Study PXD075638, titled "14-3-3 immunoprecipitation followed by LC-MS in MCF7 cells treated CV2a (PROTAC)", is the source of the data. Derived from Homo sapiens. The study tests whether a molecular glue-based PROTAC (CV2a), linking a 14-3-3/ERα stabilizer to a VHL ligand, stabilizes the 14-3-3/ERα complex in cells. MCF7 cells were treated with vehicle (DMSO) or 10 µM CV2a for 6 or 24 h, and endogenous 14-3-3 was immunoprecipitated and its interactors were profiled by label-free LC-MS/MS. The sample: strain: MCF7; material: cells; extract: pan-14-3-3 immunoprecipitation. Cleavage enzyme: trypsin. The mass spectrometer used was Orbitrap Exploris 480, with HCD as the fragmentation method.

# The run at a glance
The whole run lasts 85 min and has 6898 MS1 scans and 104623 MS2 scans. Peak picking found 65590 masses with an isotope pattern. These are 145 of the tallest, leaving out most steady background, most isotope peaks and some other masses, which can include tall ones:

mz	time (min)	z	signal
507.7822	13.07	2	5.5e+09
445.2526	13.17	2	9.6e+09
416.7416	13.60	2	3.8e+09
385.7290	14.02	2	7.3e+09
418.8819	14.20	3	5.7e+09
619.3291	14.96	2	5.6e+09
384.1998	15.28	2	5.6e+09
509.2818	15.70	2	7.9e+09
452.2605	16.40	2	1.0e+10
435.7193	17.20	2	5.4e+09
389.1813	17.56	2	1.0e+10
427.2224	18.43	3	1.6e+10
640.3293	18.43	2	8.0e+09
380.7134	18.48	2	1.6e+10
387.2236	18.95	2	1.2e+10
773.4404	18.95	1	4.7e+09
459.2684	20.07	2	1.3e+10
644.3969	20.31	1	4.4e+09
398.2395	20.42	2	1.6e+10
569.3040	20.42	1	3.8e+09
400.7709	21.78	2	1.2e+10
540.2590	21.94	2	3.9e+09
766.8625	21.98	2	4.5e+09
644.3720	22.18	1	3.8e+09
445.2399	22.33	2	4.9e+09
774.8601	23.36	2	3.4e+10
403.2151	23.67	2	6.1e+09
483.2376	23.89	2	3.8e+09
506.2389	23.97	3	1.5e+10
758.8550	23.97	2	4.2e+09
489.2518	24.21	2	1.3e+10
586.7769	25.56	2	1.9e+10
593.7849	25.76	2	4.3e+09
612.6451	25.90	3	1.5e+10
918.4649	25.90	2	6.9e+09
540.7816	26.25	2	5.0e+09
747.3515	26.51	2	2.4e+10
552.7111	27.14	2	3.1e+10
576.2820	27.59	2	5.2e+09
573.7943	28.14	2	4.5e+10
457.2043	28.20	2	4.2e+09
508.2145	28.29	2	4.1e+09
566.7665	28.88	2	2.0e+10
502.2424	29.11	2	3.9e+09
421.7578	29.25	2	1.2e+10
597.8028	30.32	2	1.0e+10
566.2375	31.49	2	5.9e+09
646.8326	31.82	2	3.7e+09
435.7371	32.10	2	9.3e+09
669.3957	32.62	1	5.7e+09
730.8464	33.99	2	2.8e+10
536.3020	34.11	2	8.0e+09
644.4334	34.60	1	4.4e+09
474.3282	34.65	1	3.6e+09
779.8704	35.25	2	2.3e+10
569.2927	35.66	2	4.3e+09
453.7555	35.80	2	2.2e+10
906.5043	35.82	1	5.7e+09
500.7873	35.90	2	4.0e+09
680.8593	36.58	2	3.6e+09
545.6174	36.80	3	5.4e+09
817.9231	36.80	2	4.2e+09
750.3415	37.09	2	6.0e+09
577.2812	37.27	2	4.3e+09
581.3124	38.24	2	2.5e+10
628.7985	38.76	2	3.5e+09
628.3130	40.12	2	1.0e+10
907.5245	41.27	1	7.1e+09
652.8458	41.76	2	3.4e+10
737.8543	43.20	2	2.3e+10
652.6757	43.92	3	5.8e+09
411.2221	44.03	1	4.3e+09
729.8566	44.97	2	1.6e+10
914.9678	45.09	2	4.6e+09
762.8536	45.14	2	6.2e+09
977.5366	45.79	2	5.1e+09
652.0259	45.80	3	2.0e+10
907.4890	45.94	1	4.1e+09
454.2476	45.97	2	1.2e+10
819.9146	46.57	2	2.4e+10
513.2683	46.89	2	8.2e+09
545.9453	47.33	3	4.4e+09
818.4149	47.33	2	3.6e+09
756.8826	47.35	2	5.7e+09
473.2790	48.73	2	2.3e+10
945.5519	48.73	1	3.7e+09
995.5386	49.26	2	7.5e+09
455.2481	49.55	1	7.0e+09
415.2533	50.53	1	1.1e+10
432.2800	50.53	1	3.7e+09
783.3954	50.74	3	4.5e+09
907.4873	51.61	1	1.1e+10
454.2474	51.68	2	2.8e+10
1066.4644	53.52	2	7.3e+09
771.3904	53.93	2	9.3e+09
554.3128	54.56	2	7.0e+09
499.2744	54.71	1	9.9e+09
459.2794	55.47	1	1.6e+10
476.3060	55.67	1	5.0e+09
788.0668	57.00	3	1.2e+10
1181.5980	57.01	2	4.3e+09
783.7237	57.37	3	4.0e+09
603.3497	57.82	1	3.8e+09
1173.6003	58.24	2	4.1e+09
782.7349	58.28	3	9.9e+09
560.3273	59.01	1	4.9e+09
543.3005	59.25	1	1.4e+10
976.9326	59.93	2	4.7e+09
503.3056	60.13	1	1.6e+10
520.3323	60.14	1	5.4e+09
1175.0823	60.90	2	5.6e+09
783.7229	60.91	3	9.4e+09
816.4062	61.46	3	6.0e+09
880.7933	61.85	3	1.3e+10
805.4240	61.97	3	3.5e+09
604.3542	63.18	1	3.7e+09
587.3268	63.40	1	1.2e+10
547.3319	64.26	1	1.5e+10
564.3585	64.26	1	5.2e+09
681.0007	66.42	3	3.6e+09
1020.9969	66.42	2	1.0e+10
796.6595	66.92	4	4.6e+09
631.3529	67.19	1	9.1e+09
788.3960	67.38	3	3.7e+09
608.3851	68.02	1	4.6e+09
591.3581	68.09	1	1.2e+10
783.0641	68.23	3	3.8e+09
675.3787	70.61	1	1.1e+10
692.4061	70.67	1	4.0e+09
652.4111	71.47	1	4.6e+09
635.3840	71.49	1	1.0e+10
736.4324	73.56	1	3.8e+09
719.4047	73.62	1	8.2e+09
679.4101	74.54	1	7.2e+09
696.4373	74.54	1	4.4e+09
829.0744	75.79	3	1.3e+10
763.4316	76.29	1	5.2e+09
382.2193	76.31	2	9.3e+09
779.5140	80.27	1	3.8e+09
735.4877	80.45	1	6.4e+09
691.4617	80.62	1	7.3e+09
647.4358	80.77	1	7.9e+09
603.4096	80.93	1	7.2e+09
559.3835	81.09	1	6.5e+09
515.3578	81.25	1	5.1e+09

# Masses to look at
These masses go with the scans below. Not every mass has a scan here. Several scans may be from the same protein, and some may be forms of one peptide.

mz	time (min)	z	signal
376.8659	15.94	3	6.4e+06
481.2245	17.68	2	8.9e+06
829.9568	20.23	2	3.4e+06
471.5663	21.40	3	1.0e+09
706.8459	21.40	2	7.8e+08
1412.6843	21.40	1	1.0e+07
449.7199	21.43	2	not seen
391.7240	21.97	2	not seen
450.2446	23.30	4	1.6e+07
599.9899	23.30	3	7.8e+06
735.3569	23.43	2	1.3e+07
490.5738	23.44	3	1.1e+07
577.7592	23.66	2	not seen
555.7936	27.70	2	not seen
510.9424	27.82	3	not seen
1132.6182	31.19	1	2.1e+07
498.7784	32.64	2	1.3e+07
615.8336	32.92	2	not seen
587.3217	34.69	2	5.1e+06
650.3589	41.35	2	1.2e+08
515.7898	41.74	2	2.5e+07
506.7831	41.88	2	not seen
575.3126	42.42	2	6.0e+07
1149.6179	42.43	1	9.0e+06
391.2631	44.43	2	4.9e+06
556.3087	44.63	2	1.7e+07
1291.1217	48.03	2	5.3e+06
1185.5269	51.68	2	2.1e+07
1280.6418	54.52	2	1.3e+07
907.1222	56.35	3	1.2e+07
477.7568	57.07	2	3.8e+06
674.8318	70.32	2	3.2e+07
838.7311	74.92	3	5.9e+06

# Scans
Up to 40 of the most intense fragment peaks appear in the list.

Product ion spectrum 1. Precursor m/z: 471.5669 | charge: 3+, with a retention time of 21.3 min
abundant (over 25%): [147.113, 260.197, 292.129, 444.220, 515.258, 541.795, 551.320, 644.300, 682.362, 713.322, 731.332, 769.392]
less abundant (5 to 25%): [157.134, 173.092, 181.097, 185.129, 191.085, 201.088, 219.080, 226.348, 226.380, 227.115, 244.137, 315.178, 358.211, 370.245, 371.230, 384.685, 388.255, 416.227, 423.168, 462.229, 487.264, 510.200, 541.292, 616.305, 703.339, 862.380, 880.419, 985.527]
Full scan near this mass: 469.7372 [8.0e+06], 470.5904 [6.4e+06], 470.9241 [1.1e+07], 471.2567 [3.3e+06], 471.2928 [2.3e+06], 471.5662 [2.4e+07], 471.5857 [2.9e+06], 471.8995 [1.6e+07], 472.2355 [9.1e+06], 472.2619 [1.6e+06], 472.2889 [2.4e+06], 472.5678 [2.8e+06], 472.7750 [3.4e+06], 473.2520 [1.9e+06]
Shortlist:
1. SRAEAESMYQIK - almost certain, 99%
From: Keratin, type II cytoskeletal 8 (KRT8, P05787) (or a close relative)
Peak annotations:
ion	m/z
y4+	551.320
b5+	515.258
b4+	444.220
b6+	644.300
y6+	769.392
internal-YQ	292.129
b7+	731.332
y5+	682.362
y2+	260.197
b7-H2O+	713.322
y1+	147.113
internal-SM-CO	191.085
a5+	487.264
a6+	616.305
b2+	244.137
y3-NH3+	371.230
internal-AE	201.088
b8+	862.380
y3+	388.255
a7+	703.339
a4+	416.227
y3-H2O+	370.245
internal-AE-CO	173.092
internal-MYQ	423.168
y7-H2O+	880.419
b2-NH3+	227.115
internal-SMYQ	510.200
internal-SM	219.080
b3+	315.178

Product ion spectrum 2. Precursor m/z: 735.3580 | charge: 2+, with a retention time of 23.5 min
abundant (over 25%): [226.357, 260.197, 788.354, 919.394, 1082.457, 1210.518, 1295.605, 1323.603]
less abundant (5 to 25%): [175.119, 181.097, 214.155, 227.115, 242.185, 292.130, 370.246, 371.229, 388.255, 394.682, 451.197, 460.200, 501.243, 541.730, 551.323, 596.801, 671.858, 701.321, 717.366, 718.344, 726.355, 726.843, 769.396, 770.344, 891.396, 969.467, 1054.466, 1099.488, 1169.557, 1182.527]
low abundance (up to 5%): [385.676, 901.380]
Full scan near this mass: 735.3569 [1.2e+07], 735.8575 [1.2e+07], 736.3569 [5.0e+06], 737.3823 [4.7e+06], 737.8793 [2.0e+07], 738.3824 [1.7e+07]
Shortlist:
1. [Carbamidomethyl]-SRAEAESMYQIK - about even, 50%
2. SRAE[Carbamidomethyl]AESMYQIK - less likely, 15%
From: Keratin, type II cytoskeletal 8 (KRT8, P05787) (or a close relative), if the peptide is right
Peak annotations (first sequence):
ion	m/z
b8+	919.394
b10+	1210.518
b9+	1082.457
y2+	260.197
b7+	788.354
b11+	1323.603
a11+	1295.605
a9+	1054.466
a10+	1182.527
b6+	701.321
internal-YQ	292.130
p-NH3++	726.843
a8+	891.396
y3-NH3+	371.229
b7-H2O+	770.344
y3+	388.255
y4+	551.323
b9++	541.730
y3-H2O+	370.246
b4+	501.243
b8-H2O++	451.197
y10+	1169.557
b7++	394.682
y8+	969.467
y6+	769.396
p-H2O++	726.355
b8++	460.200
y2-H2O+	242.185
b7-H2O++	385.676
b8-H2O+	901.380

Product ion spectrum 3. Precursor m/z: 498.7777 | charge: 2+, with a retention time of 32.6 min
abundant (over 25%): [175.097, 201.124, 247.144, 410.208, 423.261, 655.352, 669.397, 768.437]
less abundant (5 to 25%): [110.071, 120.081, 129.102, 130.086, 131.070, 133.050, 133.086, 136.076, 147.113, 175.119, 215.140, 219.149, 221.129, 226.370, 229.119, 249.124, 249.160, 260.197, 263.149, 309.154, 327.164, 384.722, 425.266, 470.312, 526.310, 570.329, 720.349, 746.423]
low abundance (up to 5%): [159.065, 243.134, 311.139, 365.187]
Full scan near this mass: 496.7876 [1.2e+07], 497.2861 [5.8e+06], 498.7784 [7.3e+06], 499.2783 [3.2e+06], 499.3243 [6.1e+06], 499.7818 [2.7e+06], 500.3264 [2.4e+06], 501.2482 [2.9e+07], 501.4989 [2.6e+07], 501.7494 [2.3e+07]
Shortlist:
1. DILETHLR - almost certain, 99%
From: DNA-dependent protein kinase catalytic subunit (PRKDC, P78527)
Peak annotations:
ion	m/z
a2+	201.124
y6+	768.437
y5+	655.352
y4+	526.310
b2+	229.119
y6++	384.722
y3+	425.266
y1+	175.119
H immonium	110.071

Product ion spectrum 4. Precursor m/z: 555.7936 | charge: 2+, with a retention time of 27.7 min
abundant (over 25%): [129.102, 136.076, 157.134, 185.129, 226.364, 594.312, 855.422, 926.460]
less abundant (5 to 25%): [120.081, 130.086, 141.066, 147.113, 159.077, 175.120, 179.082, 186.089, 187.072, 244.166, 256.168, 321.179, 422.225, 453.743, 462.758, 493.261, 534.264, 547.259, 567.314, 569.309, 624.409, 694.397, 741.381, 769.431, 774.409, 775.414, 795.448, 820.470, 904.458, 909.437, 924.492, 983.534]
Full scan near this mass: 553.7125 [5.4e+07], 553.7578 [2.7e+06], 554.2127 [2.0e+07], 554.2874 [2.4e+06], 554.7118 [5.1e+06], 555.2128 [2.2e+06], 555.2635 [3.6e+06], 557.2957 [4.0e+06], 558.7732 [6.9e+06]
Shortlist:
1. ALANFTATSSK - almost certain, 99%
From: Prolactin receptor (PRLR, P16471)
Peak annotations:
ion	m/z
a2+	157.134
b2+	185.129
y9+	926.460
y1-H2O+	129.102
y8+	855.422
y6+	594.312
y7+	741.381
y1+	147.113
F immonium	120.081
y5+	493.261
y4+	422.225
y1-NH3+	130.086
internal-AN	186.089
y9-NH3+	909.437
y3+	321.179
b3+	256.168

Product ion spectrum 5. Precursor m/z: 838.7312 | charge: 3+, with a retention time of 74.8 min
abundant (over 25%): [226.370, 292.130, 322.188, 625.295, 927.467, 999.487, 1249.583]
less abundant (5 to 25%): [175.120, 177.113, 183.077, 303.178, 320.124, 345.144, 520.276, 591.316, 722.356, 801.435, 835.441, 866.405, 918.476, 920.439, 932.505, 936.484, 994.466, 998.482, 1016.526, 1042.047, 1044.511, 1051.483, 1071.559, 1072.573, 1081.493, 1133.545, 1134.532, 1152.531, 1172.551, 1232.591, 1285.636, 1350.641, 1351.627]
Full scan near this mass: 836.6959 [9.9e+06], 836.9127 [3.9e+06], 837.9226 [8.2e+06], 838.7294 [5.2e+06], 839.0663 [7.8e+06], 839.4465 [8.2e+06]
Shortlist:
1. EAEPPPVEAMLTPASQNDLSDFR - almost certain, 99%
From: Taperin (TPRN, Q4KMQ1)
Peak annotations:
ion	m/z
y11+	1249.583
y11++	625.295
y2+	322.188
y9+	1081.493
y1+	175.120
y12+	1350.641
y10-H2O+	1134.532
b2-H2O+	183.077
b9+	920.439
y7+	866.405
internal-PPPVEA	591.316
b10+	1051.483
y8+	994.466
y10+	1152.531
internal-PPPVE	520.276
y19++	1044.511

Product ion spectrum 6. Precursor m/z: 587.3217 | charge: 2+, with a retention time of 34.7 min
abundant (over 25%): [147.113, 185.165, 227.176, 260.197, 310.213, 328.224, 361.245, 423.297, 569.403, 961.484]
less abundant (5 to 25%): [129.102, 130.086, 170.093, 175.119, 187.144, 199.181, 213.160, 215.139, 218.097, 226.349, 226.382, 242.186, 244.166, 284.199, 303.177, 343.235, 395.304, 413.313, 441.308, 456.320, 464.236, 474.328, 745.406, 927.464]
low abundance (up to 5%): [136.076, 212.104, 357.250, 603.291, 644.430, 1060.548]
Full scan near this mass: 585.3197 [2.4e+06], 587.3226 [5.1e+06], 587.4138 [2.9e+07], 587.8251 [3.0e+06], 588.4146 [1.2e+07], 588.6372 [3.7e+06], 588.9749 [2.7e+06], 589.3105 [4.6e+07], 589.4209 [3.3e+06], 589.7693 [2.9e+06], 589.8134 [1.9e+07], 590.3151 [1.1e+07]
Shortlist:
1. LVSESSDVLPK - almost certain, 99%
From: Keratin, type II cytoskeletal 8 (KRT8, P05787) (or a close relative)
Peak annotations:
ion	m/z
y1+	147.113
a2+	185.165
y9+	961.484
y1-H2O+	129.102
y2+	244.166
b2+	213.160
y1-NH3+	130.086
y4+	456.320
y7+	745.406
y3+	357.250
y10+	1060.548

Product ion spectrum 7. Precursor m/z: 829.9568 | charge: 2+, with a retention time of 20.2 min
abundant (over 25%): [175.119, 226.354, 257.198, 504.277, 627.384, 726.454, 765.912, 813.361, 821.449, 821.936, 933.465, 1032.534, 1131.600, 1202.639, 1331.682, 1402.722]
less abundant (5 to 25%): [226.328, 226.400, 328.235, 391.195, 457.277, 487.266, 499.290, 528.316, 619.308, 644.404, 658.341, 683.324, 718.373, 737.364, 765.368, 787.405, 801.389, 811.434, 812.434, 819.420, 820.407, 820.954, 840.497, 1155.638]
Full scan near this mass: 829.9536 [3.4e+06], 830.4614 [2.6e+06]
Shortlist:
1. KKAEAVVNTVDISER - almost certain, 99%
From: pre-rRNA 2'-O-ribose RNA methyltransferase FTSJ3 (FTSJ3, Q8IY81)
Peak annotations:
ion	m/z
y13+	1402.722
y9+	1032.534
y8+	933.465
y11+	1202.639
y10+	1131.600
b6+	627.384
p-NH3++	821.449
y14++	765.912
y4+	504.277
y12+	1331.682
b2+	257.198
b7+	726.454
y1+	175.119
b5+	528.316
p-H2O++	820.954
b11+	1155.638
b4+	457.277
b3+	328.235
y7+	819.420
y5+	619.308
y3+	391.195
b8+	840.497
y6+	718.373

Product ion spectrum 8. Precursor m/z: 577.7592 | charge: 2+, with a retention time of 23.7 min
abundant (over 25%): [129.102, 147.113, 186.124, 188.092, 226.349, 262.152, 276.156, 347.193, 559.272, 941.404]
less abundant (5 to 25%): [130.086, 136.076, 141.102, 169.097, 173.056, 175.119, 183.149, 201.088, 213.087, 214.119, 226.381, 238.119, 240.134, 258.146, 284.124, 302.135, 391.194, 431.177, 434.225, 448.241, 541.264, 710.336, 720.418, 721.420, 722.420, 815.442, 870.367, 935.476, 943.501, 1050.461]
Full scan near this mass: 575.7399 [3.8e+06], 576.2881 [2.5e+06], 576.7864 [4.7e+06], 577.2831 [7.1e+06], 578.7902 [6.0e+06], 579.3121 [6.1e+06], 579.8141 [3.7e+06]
Shortlist:
1. NVAC[Carbamidomethyl]FEESAK - almost certain, 99%
From: Prolactin receptor (PRLR, P16471)
Peak annotations:
ion	m/z
a2+	186.124
y8+	941.404
y1-H2O+	129.102
y1+	147.113
b2+	214.119
y7+	870.367
y6+	710.336
y1-NH3+	130.086
y4+	434.225

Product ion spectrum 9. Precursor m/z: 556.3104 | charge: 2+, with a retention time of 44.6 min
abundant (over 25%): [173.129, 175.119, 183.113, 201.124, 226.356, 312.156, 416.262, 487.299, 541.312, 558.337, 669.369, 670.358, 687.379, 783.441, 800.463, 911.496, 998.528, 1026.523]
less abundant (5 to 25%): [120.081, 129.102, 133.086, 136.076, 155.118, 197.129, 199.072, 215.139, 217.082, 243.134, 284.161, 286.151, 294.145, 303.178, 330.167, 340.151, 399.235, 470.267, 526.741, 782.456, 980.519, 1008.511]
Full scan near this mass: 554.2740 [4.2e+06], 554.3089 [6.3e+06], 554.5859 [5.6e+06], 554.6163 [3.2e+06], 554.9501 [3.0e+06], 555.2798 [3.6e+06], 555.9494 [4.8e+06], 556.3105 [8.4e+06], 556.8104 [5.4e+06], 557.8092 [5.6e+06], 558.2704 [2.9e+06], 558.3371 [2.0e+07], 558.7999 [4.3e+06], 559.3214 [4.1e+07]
Shortlist:
1. LSE[Dehydrated]LEAALQR - highly likely, 85%
From: Keratin, type II cytoskeletal 8 (KRT8, P05787) (or a close relative)
Peak annotations:
ion	m/z
y5+	558.337
y9+	998.528
y6+	687.379
y8+	911.496
b3+	312.156
y6-NH3+	670.358
y4+	487.299
b2+	201.124
y7+	800.463
y6-H2O+	669.369
a2+	173.129
b2-H2O+	183.113
y1+	175.119
y7-NH3+	783.441
y5-NH3+	541.312
y3+	416.262
y7-H2O+	782.456
internal-LE-CO	215.139
internal-LE	243.134
internal-SE[Dehydrated]	199.072
a3+	284.161
y2+	303.178
y9-H2O+	980.519
b3-H2O+	294.145
y2-NH3+	286.151
y3-NH3+	399.235

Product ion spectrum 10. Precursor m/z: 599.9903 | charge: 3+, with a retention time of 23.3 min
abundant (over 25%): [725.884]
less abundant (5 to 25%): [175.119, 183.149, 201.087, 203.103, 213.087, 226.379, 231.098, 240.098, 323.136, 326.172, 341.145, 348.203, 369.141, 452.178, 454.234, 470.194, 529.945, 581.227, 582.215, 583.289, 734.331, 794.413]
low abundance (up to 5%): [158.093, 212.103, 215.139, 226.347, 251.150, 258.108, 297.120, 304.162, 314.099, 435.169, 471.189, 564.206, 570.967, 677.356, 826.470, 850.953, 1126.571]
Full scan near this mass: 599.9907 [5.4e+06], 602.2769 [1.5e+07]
Shortlist:
1. PLHPARPGC[Carbamidomethyl]VAELQPR - highly likely, 90%
From: Taperin (TPRN, Q4KMQ1)
Peak annotations:
ion	m/z
y13++	725.884
y14++	794.413
y14+++	529.945
b3+	348.203
a2+	183.149
internal-AE	201.087
y1+	175.119
b8+	826.470
internal-LH	251.150
y15++	850.953
y1-NH3+	158.093
y10+	1126.571
y12++	677.356

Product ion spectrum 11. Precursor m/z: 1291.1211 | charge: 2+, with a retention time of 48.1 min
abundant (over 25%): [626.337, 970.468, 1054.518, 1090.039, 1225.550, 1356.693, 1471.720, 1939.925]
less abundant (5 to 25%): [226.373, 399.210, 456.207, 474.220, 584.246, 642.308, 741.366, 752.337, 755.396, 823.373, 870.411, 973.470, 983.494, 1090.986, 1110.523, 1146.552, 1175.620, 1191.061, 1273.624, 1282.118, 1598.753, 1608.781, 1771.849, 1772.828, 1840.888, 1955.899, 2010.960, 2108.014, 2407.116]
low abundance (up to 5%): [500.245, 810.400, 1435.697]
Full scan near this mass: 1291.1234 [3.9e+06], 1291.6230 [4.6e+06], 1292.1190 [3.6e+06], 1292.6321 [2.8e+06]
Shortlist:
1. SISDAPAPAYHDPLYLEDQVSHR - almost certain, 99%
From: Receptor expression-enhancing protein 4 (REEP4, Q9H6H4)
Peak annotations:
ion	m/z
y11+	1356.693
y19++	1090.039
b12+	1225.550
y16++	970.468
y18++	1054.518
y5+	626.337
y16+	1939.925
y12+	1471.720
y13+	1608.781
p-H2O++	1282.118
b18+	1955.899
b11+	1110.523
y14+	1771.849
internal-PAYHD	584.246
y18+	2108.014
y21++	1191.061
y8+	983.494
y6+	741.366
y3+	399.210
y9+	1146.552
y7+	870.411
b5+	474.220
b15+	1598.753
b7+	642.308
b5-H2O+	456.207
b22+	2407.116
y17+	2010.960
b10+	973.470
b17+	1840.888
b9+	810.400
b14+	1435.697

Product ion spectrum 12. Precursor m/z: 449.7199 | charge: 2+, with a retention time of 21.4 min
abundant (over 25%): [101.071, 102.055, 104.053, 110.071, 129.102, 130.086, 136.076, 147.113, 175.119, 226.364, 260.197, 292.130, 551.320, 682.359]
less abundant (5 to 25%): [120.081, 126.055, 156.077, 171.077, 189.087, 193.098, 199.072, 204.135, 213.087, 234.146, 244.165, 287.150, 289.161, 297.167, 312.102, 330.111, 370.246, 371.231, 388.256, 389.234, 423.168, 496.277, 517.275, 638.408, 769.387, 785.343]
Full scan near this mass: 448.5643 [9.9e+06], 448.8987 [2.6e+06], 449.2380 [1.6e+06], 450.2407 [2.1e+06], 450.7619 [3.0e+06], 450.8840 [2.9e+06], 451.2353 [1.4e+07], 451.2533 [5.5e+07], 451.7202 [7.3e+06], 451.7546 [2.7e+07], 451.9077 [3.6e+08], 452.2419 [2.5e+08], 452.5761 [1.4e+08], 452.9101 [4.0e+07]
Compared with scan 1, the neutral mass is about 514.25 Da lighter. The peaks in common include scan 1's y1+, y2+, y3+, y4+, y5+ and y6+.
Shortlist:
1. ESMYQIK - almost certain, 99%
From: Keratin, type II cytoskeletal 8 (KRT8, P05787) (or a close relative)
Peak annotations:
ion	m/z
Y immonium	136.076
M immonium	104.053
y4+	551.320
y1+	147.113
y1-H2O+	129.102
a1+	102.055
y2+	260.197
y1-NH3+	130.086
y5+	682.359
internal-YQ	292.130
Q immonium	101.071
y3-NH3+	371.231
y3-H2O+	370.246
y3+	388.256
b2-H2O+	199.072
a2+	189.087
internal-MYQ	423.168
b3-H2O+	330.111
y6+	769.387

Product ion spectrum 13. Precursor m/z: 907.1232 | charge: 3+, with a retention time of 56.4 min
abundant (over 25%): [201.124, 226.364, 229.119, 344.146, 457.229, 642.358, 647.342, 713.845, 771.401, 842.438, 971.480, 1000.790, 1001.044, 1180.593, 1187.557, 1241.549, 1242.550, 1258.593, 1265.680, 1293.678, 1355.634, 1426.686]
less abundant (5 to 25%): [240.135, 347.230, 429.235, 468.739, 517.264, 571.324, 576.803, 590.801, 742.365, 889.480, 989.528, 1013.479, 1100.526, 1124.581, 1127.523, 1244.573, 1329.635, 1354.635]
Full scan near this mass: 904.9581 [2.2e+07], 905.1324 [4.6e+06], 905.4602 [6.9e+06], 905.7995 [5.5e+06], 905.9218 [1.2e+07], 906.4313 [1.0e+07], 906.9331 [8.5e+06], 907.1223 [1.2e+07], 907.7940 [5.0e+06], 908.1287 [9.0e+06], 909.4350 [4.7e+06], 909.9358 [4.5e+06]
Shortlist:
1. WQRPSSPPPFLPAASEEAEPAEGLR - almost certain, 99%
From: Taperin (TPRN, Q4KMQ1)
Peak annotations:
ion	m/z
y14+	1426.686
b11+	1293.678
y6+	642.358
y11+	1187.557
y14++	713.845
y8+	842.438
b10+	1180.593
y9+	971.480
b11++	647.342
a11+	1265.680
y7+	771.401
y12+	1258.593
b8++	468.739
b10++	590.801
y10+	1100.526
internal-PAA	240.135
b9++	517.264
y13+	1329.635
b6+	742.365

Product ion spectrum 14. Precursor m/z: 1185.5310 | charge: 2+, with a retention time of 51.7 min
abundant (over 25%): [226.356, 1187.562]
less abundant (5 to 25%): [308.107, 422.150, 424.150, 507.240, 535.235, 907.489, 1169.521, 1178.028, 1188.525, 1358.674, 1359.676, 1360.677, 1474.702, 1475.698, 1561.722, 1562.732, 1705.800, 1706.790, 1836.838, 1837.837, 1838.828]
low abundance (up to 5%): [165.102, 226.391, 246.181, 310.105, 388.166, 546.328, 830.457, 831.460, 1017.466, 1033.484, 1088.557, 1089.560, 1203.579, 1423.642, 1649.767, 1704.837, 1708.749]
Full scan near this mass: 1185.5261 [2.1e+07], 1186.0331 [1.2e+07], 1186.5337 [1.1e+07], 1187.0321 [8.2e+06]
Shortlist:
1. FC[Carbamidomethyl]NIMGSSNGVDQ[Deamidated]EHFSNVVK - more likely than not, 70%
2. FC[Carbamidomethyl]NIMGSSN[Deamidated]GVDQEHFSNVVK - less likely, 20%
From: Tropomodulin-3 (TMOD3, Q9NYL9)
Peak annotations (first sequence):
ion	m/z
b3+	422.150
b2+	308.107
y12+ iso1	1360.677
y12+	1359.676
b4+	535.235
a4+	507.240
y9+ iso1	1089.560
y9+	1088.557
y5+	546.328
y10+	1203.579
y2+	246.181
y7+	830.457

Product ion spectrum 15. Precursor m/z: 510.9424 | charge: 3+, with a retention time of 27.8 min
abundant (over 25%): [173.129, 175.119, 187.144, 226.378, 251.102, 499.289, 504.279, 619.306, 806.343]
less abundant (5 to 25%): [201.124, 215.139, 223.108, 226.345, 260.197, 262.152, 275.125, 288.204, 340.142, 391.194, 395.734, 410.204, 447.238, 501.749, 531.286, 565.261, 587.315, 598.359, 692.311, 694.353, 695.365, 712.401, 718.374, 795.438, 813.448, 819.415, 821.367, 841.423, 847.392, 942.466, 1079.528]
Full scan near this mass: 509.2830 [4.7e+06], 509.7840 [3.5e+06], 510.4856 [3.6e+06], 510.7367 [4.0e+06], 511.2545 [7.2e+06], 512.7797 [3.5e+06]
Relative to scan 7, this peptide measures about 128.09 Da lighter. Shared peaks include scan 7's y1+, y3+, y4+, y5+, y6+ and y7+. Shifted by that mass: that scan's b6+ to 499.289 (b5+ here), b7+ to 598.359 (b6+ here), b8+ to 712.401 (b7+ here).
Shortlist:
1. KAEAVVNTVDISER - almost certain, 99%
From: pre-rRNA 2'-O-ribose RNA methyltransferase FTSJ3 (FTSJ3, Q8IY81)
Peak annotations:
ion	m/z
y5+	619.306
y1+	175.119
b5+	499.289
y4+	504.279
b6+	598.359
y6+	718.374
y3+	391.194
y7+	819.415
b8+	813.448
b7+	712.401
b8-H2O+	795.438

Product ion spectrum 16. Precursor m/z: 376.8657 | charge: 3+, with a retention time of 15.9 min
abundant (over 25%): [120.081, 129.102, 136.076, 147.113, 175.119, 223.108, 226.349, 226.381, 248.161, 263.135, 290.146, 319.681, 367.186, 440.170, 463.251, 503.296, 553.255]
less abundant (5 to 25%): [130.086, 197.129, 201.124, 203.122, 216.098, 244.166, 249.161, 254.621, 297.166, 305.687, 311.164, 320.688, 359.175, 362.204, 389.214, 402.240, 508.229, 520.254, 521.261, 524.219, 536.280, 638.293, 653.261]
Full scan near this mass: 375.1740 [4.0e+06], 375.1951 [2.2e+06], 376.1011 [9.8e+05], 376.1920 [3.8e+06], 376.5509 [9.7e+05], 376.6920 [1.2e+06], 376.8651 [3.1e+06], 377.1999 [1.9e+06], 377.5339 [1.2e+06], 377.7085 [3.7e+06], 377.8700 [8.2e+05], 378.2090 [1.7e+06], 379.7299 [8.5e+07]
Shortlist:
1. GMHNLITNTK - almost certain, 99%
From: Tropomodulin-3 (TMOD3, Q9NYL9)
Peak annotations:
ion	m/z
y4+	463.251
b5+	553.255
y1-H2O+	129.102
b4+	440.170
y1+	147.113
y2+	248.161
y3+	362.204
y9++	536.280
y1-NH3+	130.086

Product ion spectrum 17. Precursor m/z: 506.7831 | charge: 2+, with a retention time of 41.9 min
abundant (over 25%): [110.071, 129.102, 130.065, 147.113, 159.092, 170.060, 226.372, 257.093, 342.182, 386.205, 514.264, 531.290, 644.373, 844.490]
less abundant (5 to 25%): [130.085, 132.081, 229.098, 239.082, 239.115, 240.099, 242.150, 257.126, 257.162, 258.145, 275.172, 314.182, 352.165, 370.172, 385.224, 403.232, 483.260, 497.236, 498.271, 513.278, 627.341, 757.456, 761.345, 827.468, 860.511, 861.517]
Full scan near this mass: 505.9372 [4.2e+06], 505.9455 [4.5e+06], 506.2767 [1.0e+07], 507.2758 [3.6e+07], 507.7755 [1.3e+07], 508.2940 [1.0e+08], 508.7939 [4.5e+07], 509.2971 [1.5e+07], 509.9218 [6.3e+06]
Shortlist:
1. WS[Dehydrated]LLQQQK - more likely than not, 75%
From: Keratin, type II cytoskeletal 8 (KRT8, P05787) (or a close relative), if the peptide is right
Peak annotations:
ion	m/z
y5+	644.373
y4-NH3+	514.264
y1-H2O+	129.102
W immonium	159.092
y3-NH3+	386.205
y4+	531.290
y1+	147.113
y6+	757.456
y2-NH3+	258.145
y3+	403.232
y4-H2O+	513.278
y2+	275.172
y1-NH3+	130.085
y5-NH3+	627.341
p-NH3++	498.271
y2-H2O+	257.162

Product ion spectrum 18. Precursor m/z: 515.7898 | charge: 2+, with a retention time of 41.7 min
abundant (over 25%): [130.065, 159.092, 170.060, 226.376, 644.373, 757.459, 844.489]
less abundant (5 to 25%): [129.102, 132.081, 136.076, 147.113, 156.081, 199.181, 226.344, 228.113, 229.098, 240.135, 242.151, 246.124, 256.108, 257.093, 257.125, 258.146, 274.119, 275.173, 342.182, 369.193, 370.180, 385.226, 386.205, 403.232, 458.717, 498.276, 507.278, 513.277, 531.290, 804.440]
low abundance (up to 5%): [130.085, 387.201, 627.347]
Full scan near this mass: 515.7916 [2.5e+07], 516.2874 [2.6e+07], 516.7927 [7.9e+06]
Shortlist:
1. WSLLQQQK - almost certain, 99%
From: Keratin, type II cytoskeletal 8 (KRT8, P05787) (or a close relative)
Peak annotations:
ion	m/z
W immonium	159.092
y7+	844.489
y6+	757.459
y5+	644.373
y4+	531.290
b2+	274.119
y3-NH3+	386.205
b2-H2O+	256.108
b3-H2O+	369.193
y1-H2O+	129.102
y3+	403.232
y1+	147.113
a2+	246.124
y4-H2O+	513.277
y2+	275.173
internal-QQ	257.125
y2-NH3+	258.146
internal-LQ	242.151
p-NH3++	507.278
y5-NH3+	627.347
y1-NH3+	130.085
b3+	387.201

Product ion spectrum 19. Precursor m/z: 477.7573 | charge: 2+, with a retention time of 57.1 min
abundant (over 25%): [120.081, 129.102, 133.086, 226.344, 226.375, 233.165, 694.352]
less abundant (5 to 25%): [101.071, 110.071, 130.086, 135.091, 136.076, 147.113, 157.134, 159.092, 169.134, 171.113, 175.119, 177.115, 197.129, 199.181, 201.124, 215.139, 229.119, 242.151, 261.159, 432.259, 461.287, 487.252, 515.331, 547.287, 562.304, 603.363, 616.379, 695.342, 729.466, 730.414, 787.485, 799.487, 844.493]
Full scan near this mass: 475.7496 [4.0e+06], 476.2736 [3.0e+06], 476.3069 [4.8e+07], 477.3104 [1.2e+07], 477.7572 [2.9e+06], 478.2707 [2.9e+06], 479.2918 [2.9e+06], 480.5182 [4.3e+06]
Shortlist:
1. FIFDVGTR - almost certain, 99%
From: Cyclin-K (CCNK, O75909)
Peak annotations:
ion	m/z
F immonium	120.081
a2+	233.165
y6+	694.352
y4+	432.259
y1+	175.119
b2+	261.159
y5+	547.287

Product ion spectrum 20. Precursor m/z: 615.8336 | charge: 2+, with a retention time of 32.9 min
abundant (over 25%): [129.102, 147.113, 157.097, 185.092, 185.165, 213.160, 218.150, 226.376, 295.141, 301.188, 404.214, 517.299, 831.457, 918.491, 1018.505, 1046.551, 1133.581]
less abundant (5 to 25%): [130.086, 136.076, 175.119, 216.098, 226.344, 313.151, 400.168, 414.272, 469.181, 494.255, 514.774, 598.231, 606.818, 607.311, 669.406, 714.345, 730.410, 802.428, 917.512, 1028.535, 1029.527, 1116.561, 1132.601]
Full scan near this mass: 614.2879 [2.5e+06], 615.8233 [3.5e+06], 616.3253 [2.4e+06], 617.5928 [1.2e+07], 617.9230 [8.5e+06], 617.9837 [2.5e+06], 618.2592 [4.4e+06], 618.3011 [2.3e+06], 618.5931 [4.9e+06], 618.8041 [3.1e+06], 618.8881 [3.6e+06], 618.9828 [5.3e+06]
Shortlist: no reliable match

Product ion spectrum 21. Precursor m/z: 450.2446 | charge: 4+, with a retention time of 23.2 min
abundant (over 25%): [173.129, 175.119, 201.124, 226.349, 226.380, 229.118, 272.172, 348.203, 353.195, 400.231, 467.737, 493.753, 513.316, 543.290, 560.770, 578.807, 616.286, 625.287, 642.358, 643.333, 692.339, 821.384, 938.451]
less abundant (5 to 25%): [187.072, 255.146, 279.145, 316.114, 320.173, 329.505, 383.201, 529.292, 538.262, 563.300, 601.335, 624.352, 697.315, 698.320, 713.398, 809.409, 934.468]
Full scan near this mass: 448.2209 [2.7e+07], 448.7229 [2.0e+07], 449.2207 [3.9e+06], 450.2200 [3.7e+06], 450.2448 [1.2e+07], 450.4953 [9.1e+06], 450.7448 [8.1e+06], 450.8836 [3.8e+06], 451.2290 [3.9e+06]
Shortlist:
1. PLHPARPGC[Carbamidomethyl]VAELQPR - almost certain, 99%
From: Taperin (TPRN, Q4KMQ1)
Peak annotations:
ion	m/z
y2+	272.172
b9++	493.753
y4+	513.316
b12++	643.333
y3+	400.231
y5+	642.358
b10++	543.290
b3+	348.203
y1+	175.119
b11++	578.807
y3-NH3+	383.201
y6+	713.398
y5-H2O+	624.352
y2-NH3+	255.146
b9+++	329.505

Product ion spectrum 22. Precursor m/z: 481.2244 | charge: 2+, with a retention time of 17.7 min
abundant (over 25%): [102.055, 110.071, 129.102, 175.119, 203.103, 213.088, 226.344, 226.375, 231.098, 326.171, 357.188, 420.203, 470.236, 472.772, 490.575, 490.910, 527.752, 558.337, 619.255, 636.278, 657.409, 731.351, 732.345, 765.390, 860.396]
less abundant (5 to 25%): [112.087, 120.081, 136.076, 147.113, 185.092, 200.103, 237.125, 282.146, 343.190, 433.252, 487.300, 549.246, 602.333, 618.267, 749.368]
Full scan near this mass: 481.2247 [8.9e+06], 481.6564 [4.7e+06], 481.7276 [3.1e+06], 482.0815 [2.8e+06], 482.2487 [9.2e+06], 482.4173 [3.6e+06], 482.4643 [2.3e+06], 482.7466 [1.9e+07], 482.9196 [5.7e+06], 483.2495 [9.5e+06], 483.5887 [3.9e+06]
Shortlist:
1. TEIS[Dehydrated]EMNR - more likely than not, 65%
From: Keratin, type II cytoskeletal 8 (KRT8, P05787) (or a close relative), if the peptide is right
Peak annotations:
ion	m/z
y1+	175.119
y7+	860.396
a2+	203.103
b2+	231.098
E immonium	102.055
b3-H2O+	326.171
y6+	731.351
y3+	420.203
b2-H2O+	213.088
y5+	618.267
y4+	549.246
R-NH3 immonium	112.087

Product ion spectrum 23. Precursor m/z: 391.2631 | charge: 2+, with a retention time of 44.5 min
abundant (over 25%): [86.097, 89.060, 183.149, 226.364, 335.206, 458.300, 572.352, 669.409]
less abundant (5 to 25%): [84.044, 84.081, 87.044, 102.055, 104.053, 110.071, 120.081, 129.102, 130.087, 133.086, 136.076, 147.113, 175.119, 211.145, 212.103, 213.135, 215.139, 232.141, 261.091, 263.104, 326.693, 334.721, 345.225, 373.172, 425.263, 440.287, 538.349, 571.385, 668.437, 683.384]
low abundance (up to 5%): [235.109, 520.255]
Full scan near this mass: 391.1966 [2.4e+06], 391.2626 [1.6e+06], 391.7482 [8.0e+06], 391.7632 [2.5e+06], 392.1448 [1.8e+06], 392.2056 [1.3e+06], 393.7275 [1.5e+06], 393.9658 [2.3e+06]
Shortlist:
1. IPIPTLK - more likely than not, 75%
2. IPLPTIK - less likely, 15%
From: Tropomodulin-3 (TMOD3, Q9NYL9) (or a close relative)
Peak annotations (first sequence):
ion	m/z
L/I immonium	86.097
y4+	458.300
a2+	183.149
y6+	668.437
y6++	334.721
b2+	211.145
y1-H2O+	129.102
y1+	147.113
internal-TL	215.139
K-NH3 immonium	84.081
y5+	571.385
y4-H2O+	440.287
y1-NH3+	130.087

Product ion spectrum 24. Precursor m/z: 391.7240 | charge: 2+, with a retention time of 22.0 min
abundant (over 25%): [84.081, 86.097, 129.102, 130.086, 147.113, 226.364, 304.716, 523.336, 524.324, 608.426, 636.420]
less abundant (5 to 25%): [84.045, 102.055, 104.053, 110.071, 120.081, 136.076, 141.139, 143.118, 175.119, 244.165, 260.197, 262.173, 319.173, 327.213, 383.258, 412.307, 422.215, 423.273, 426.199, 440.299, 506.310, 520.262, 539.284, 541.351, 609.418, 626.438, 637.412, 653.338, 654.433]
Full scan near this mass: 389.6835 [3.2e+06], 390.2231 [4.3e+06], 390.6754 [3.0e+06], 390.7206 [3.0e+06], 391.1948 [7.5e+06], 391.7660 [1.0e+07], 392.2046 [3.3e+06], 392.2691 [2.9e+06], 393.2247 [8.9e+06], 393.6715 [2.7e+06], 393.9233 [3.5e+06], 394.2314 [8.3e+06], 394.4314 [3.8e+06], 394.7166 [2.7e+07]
Shortlist:
1. QSVE[Dehydrated]LPK - about even, 60%
2. QS[Dehydrated]VELPK - less likely, 25%
From: Taperin (TPRN, Q4KMQ1), if the peptide is right
Peak annotations (first sequence):
ion	m/z
L/I immonium	86.097
y1-H2O+	129.102
y1+	147.113
K-NH3 immonium	84.081
y1-NH3+	130.086
y2+	244.165
b4+	426.199
b5+	539.284
Q-NH3 immonium	84.045

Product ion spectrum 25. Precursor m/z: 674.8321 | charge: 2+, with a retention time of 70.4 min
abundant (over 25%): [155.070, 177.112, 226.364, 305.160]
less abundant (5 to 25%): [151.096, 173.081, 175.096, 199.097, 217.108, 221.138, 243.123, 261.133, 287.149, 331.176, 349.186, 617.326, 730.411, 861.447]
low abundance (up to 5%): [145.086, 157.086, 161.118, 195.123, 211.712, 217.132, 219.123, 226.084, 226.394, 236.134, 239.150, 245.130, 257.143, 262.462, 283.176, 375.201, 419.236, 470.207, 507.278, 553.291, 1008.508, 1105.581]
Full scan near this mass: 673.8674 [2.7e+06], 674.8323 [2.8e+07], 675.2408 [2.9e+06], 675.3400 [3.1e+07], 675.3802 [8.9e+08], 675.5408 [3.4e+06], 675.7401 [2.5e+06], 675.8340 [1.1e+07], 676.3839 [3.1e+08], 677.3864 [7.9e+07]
Shortlist:
1. ENPFMLLEAER - highly likely, 90%
From: Taperin (TPRN, Q4KMQ1)
Peak annotations:
ion	m/z
y7+	861.447
y5+	617.326
y6+	730.411
y3+	375.201
y8+	1008.508
b2-H2O+	226.084
y9++	553.291
b4-H2O+	470.207
y9+	1105.581

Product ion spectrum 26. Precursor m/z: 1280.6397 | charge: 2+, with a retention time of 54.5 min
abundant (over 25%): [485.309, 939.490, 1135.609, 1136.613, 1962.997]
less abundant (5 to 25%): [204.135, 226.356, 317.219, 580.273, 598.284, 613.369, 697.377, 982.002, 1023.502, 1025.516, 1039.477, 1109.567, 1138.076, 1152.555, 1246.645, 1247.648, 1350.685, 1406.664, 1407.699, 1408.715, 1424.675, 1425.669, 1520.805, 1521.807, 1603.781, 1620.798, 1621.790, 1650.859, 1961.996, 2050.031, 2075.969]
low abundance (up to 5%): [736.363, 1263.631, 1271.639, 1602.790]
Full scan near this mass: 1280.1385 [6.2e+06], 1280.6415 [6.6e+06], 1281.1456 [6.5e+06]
Shortlist:
1. GDLGPASPSQELGSQ[Deamidated]PVPGGDGAPALGK - about even, 45%
From: Taperin (TPRN, Q4KMQ1), if the peptide is right
Peak annotations:
ion	m/z
y11+	939.490
y13+ iso1	1136.613
y5+	485.309
y13+	1135.609
y21+	1962.997
y16+	1408.715
b17+	1621.790
y7+	613.369
b7+	598.284
b15+	1425.669
y2+	204.135
y24++	1109.567
y17+	1521.807
b17-H2O+	1603.781
y21++	982.002
b7-H2O+	580.273
y22+	2050.031
y3+	317.219
y25++	1138.076
b12+	1152.555
y18+	1650.859
b23+	2075.969
y14-NH3+	1247.648
y22++	1025.516
y14-H2O+	1246.645
b11+	1039.477
p-H2O++	1271.639

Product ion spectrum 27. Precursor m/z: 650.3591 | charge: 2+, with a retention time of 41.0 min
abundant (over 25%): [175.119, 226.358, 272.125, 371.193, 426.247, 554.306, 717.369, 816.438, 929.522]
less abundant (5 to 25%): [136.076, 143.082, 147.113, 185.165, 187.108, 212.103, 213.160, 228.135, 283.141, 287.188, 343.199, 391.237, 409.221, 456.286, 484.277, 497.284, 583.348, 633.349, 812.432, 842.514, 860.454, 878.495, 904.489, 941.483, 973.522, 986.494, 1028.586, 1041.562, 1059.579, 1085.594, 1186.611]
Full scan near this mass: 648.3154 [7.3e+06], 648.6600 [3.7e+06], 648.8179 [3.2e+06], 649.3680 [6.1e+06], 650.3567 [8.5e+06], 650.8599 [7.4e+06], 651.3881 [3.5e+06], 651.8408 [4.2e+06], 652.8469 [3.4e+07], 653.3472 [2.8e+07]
Shortlist:
1. AAEVLVYGAPPGR - almost certain, 99%
From: Taperin (TPRN, Q4KMQ1)
Peak annotations:
ion	m/z
y7+	717.369
y8+	816.438
y6+	554.306
y4+	426.247
y9+	929.522
b3+	272.125
y1+	175.119
b4+	371.193
b5+	484.277
b2+	143.082
Y immonium	136.076
internal-VL	213.160
y5+	497.284
y10+	1028.586
a4+	343.199
internal-VL-CO	185.165
y4-NH3+	409.221
b6+	583.348
a5+	456.286

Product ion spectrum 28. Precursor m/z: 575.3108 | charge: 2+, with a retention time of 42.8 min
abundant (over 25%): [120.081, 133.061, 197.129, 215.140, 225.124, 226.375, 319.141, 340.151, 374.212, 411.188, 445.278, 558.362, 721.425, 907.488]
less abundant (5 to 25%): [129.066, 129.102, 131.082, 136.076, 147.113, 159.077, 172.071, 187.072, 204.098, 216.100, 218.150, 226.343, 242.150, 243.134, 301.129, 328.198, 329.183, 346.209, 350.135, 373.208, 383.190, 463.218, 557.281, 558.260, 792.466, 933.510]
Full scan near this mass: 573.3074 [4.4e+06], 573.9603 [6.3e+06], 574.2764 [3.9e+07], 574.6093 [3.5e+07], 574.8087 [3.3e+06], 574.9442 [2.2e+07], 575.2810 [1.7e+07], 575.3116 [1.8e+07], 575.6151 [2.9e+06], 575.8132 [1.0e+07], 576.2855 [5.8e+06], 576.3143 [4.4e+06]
Shortlist:
1. EIDAYIVQAK - almost certain, 99%
From: Receptor expression-enhancing protein 4 (REEP4, Q9H6H4)
Peak annotations:
ion	m/z
a2+	215.140
y8+	907.488
y6+	721.425
b3-H2O+	340.151
y5+	558.362
y4+	445.278
b4-H2O+	411.188
b2-H2O+	225.124
Y immonium	136.076
y7+	792.466
y3+	346.209
y3-NH3+	329.183
y1-H2O+	129.102
y2+	218.150
internal-DA	187.072
internal-DA-CO	159.077
y1+	147.113
internal-DAY	350.135
internal-IDAY	463.218
b2+	243.134
y3-H2O+	328.198

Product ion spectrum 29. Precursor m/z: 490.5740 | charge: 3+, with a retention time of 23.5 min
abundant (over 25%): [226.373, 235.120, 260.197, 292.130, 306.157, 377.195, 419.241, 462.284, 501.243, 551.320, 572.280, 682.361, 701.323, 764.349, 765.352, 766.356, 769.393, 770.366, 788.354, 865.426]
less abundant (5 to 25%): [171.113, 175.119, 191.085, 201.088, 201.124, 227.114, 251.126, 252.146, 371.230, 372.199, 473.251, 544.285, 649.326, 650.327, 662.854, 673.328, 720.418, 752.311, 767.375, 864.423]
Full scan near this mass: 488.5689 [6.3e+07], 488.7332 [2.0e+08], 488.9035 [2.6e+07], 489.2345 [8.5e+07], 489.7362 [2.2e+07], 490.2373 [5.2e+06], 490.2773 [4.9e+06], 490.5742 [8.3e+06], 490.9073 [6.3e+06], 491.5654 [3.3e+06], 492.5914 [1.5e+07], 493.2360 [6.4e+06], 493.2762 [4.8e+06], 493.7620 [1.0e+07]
Against scan 1, the neutral mass is about 57.02 Da heavier. Recurring here: that scan's y2+, y4+, y5+ and y6+. Moved by the same mass: scan 1's b3+ to 372.199, b4+ to 501.243, b5+ to 572.280, b6+ to 701.323, b7+ to 788.354.
Shortlist:
1. [Carbamidomethyl]-SRAEAESMYQIK - about even, 55%
2. SRAE[Carbamidomethyl]AESMYQIK - less likely, 10%
From: Keratin, type II cytoskeletal 8 (KRT8, P05787) (or a close relative), if the peptide is right
Peak annotations (first sequence):
ion	m/z
b4+	501.243
b5+	572.280
y4+	551.320
y6+	769.393
b6+	701.323
y2+	260.197
y5+	682.361
b7+	788.354
a5+	544.285
a4+	473.251
y3-NH3+	371.230
a6+	673.328
b4++	251.126
b3+	372.199

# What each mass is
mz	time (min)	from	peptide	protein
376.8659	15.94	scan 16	GMHNLITNTK	TMOD3
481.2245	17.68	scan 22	TEIS[Dehydrated]EMNR (uncertain)	KRT8 (or a close relative), if the peptide is right
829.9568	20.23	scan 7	KKAEAVVNTVDISER	FTSJ3
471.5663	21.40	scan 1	SRAEAESMYQIK	KRT8 (or a close relative)
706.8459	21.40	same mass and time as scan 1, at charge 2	SRAEAESMYQIK	KRT8 (or a close relative)
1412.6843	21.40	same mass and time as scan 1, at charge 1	SRAEAESMYQIK	KRT8 (or a close relative)
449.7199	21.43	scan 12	ESMYQIK	KRT8 (or a close relative)
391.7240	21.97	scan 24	QSVE[Dehydrated]LPK (uncertain)	TPRN, if the peptide is right
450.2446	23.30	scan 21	PLHPARPGC[Carbamidomethyl]VAELQPR	TPRN
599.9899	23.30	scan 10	PLHPARPGC[Carbamidomethyl]VAELQPR	TPRN
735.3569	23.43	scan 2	[Carbamidomethyl]-SRAEAESMYQIK (only a guess)	KRT8 (or a close relative), if the peptide is right
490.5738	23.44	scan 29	[Carbamidomethyl]-SRAEAESMYQIK (uncertain)	KRT8 (or a close relative), if the peptide is right
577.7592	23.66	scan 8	NVAC[Carbamidomethyl]FEESAK	PRLR
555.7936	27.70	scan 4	ALANFTATSSK	PRLR
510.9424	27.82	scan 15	KAEAVVNTVDISER	FTSJ3
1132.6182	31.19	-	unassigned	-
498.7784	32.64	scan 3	DILETHLR	PRKDC
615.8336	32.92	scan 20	unassigned	-
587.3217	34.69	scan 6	LVSESSDVLPK	KRT8 (or a close relative)
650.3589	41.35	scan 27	AAEVLVYGAPPGR	TPRN
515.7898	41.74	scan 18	WSLLQQQK	KRT8 (or a close relative)
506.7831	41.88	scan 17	WS[Dehydrated]LLQQQK (uncertain)	KRT8 (or a close relative), if the peptide is right
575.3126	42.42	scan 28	EIDAYIVQAK	REEP4
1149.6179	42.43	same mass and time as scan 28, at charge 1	EIDAYIVQAK	REEP4
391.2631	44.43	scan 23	IPIPTLK (I or L uncertain)	TMOD3 (or a close relative)
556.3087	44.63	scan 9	LSE[Dehydrated]LEAALQR	KRT8 (or a close relative)
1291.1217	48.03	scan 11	SISDAPAPAYHDPLYLEDQVSHR	REEP4
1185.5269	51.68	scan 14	FC[Carbamidomethyl]NIMGSSNGVDQ[Deamidated]EHFSNVVK (site uncertain)	TMOD3
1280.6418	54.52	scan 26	GDLGPASPSQELGSQ[Deamidated]PVPGGDGAPALGK (only a guess)	TPRN, if the peptide is right
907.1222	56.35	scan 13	WQRPSSPPPFLPAASEEAEPAEGLR	TPRN
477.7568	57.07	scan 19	FIFDVGTR	CCNK
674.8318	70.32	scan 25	ENPFMLLEAER	TPRN
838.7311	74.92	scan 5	EAEPPPVEAMLTPASQNDLSDFR	TPRN

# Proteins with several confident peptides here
- Scans 1, 6, 9, 12 and 18: 5 peptides of Keratin, type II cytoskeletal 8 (KRT8, P05787). These scans cover residues 123-130, 274-285, 353-362 and 473-483 of its 483 residues. Scans 2, 17, 22 and 29 may belong here too.
- Scans 4 and 8: 2 peptides of Prolactin receptor (PRLR, P16471). These scans cover residues 568-577 and 591-601 of its 622 residues.
- Scans 5, 10, 13, 21, 25 and 27: 5 peptides of Taperin (TPRN, Q4KMQ1). These scans cover residues 58-68, 120-132, 413-437, 481-496 and 682-704 of its 711 residues. Scans 24 and 26 may belong here too.
- Scans 7 and 15: 2 peptides of pre-rRNA 2'-O-ribose RNA methyltransferase FTSJ3 (FTSJ3, Q8IY81). These scans cover residues 762-776 of its 847 residues.
- Scans 11 and 28: 2 peptides of Receptor expression-enhancing protein 4 (REEP4, Q9H6H4). These scans cover residues 102-111 and 158-180 of its 257 residues.
- Scans 14, 16 and 23: 3 peptides of Tropomodulin-3 (TMOD3, Q9NYL9). These scans cover residues 139-169 and 211-217 of its 352 residues. 1 of the peptides could also come from a close relative.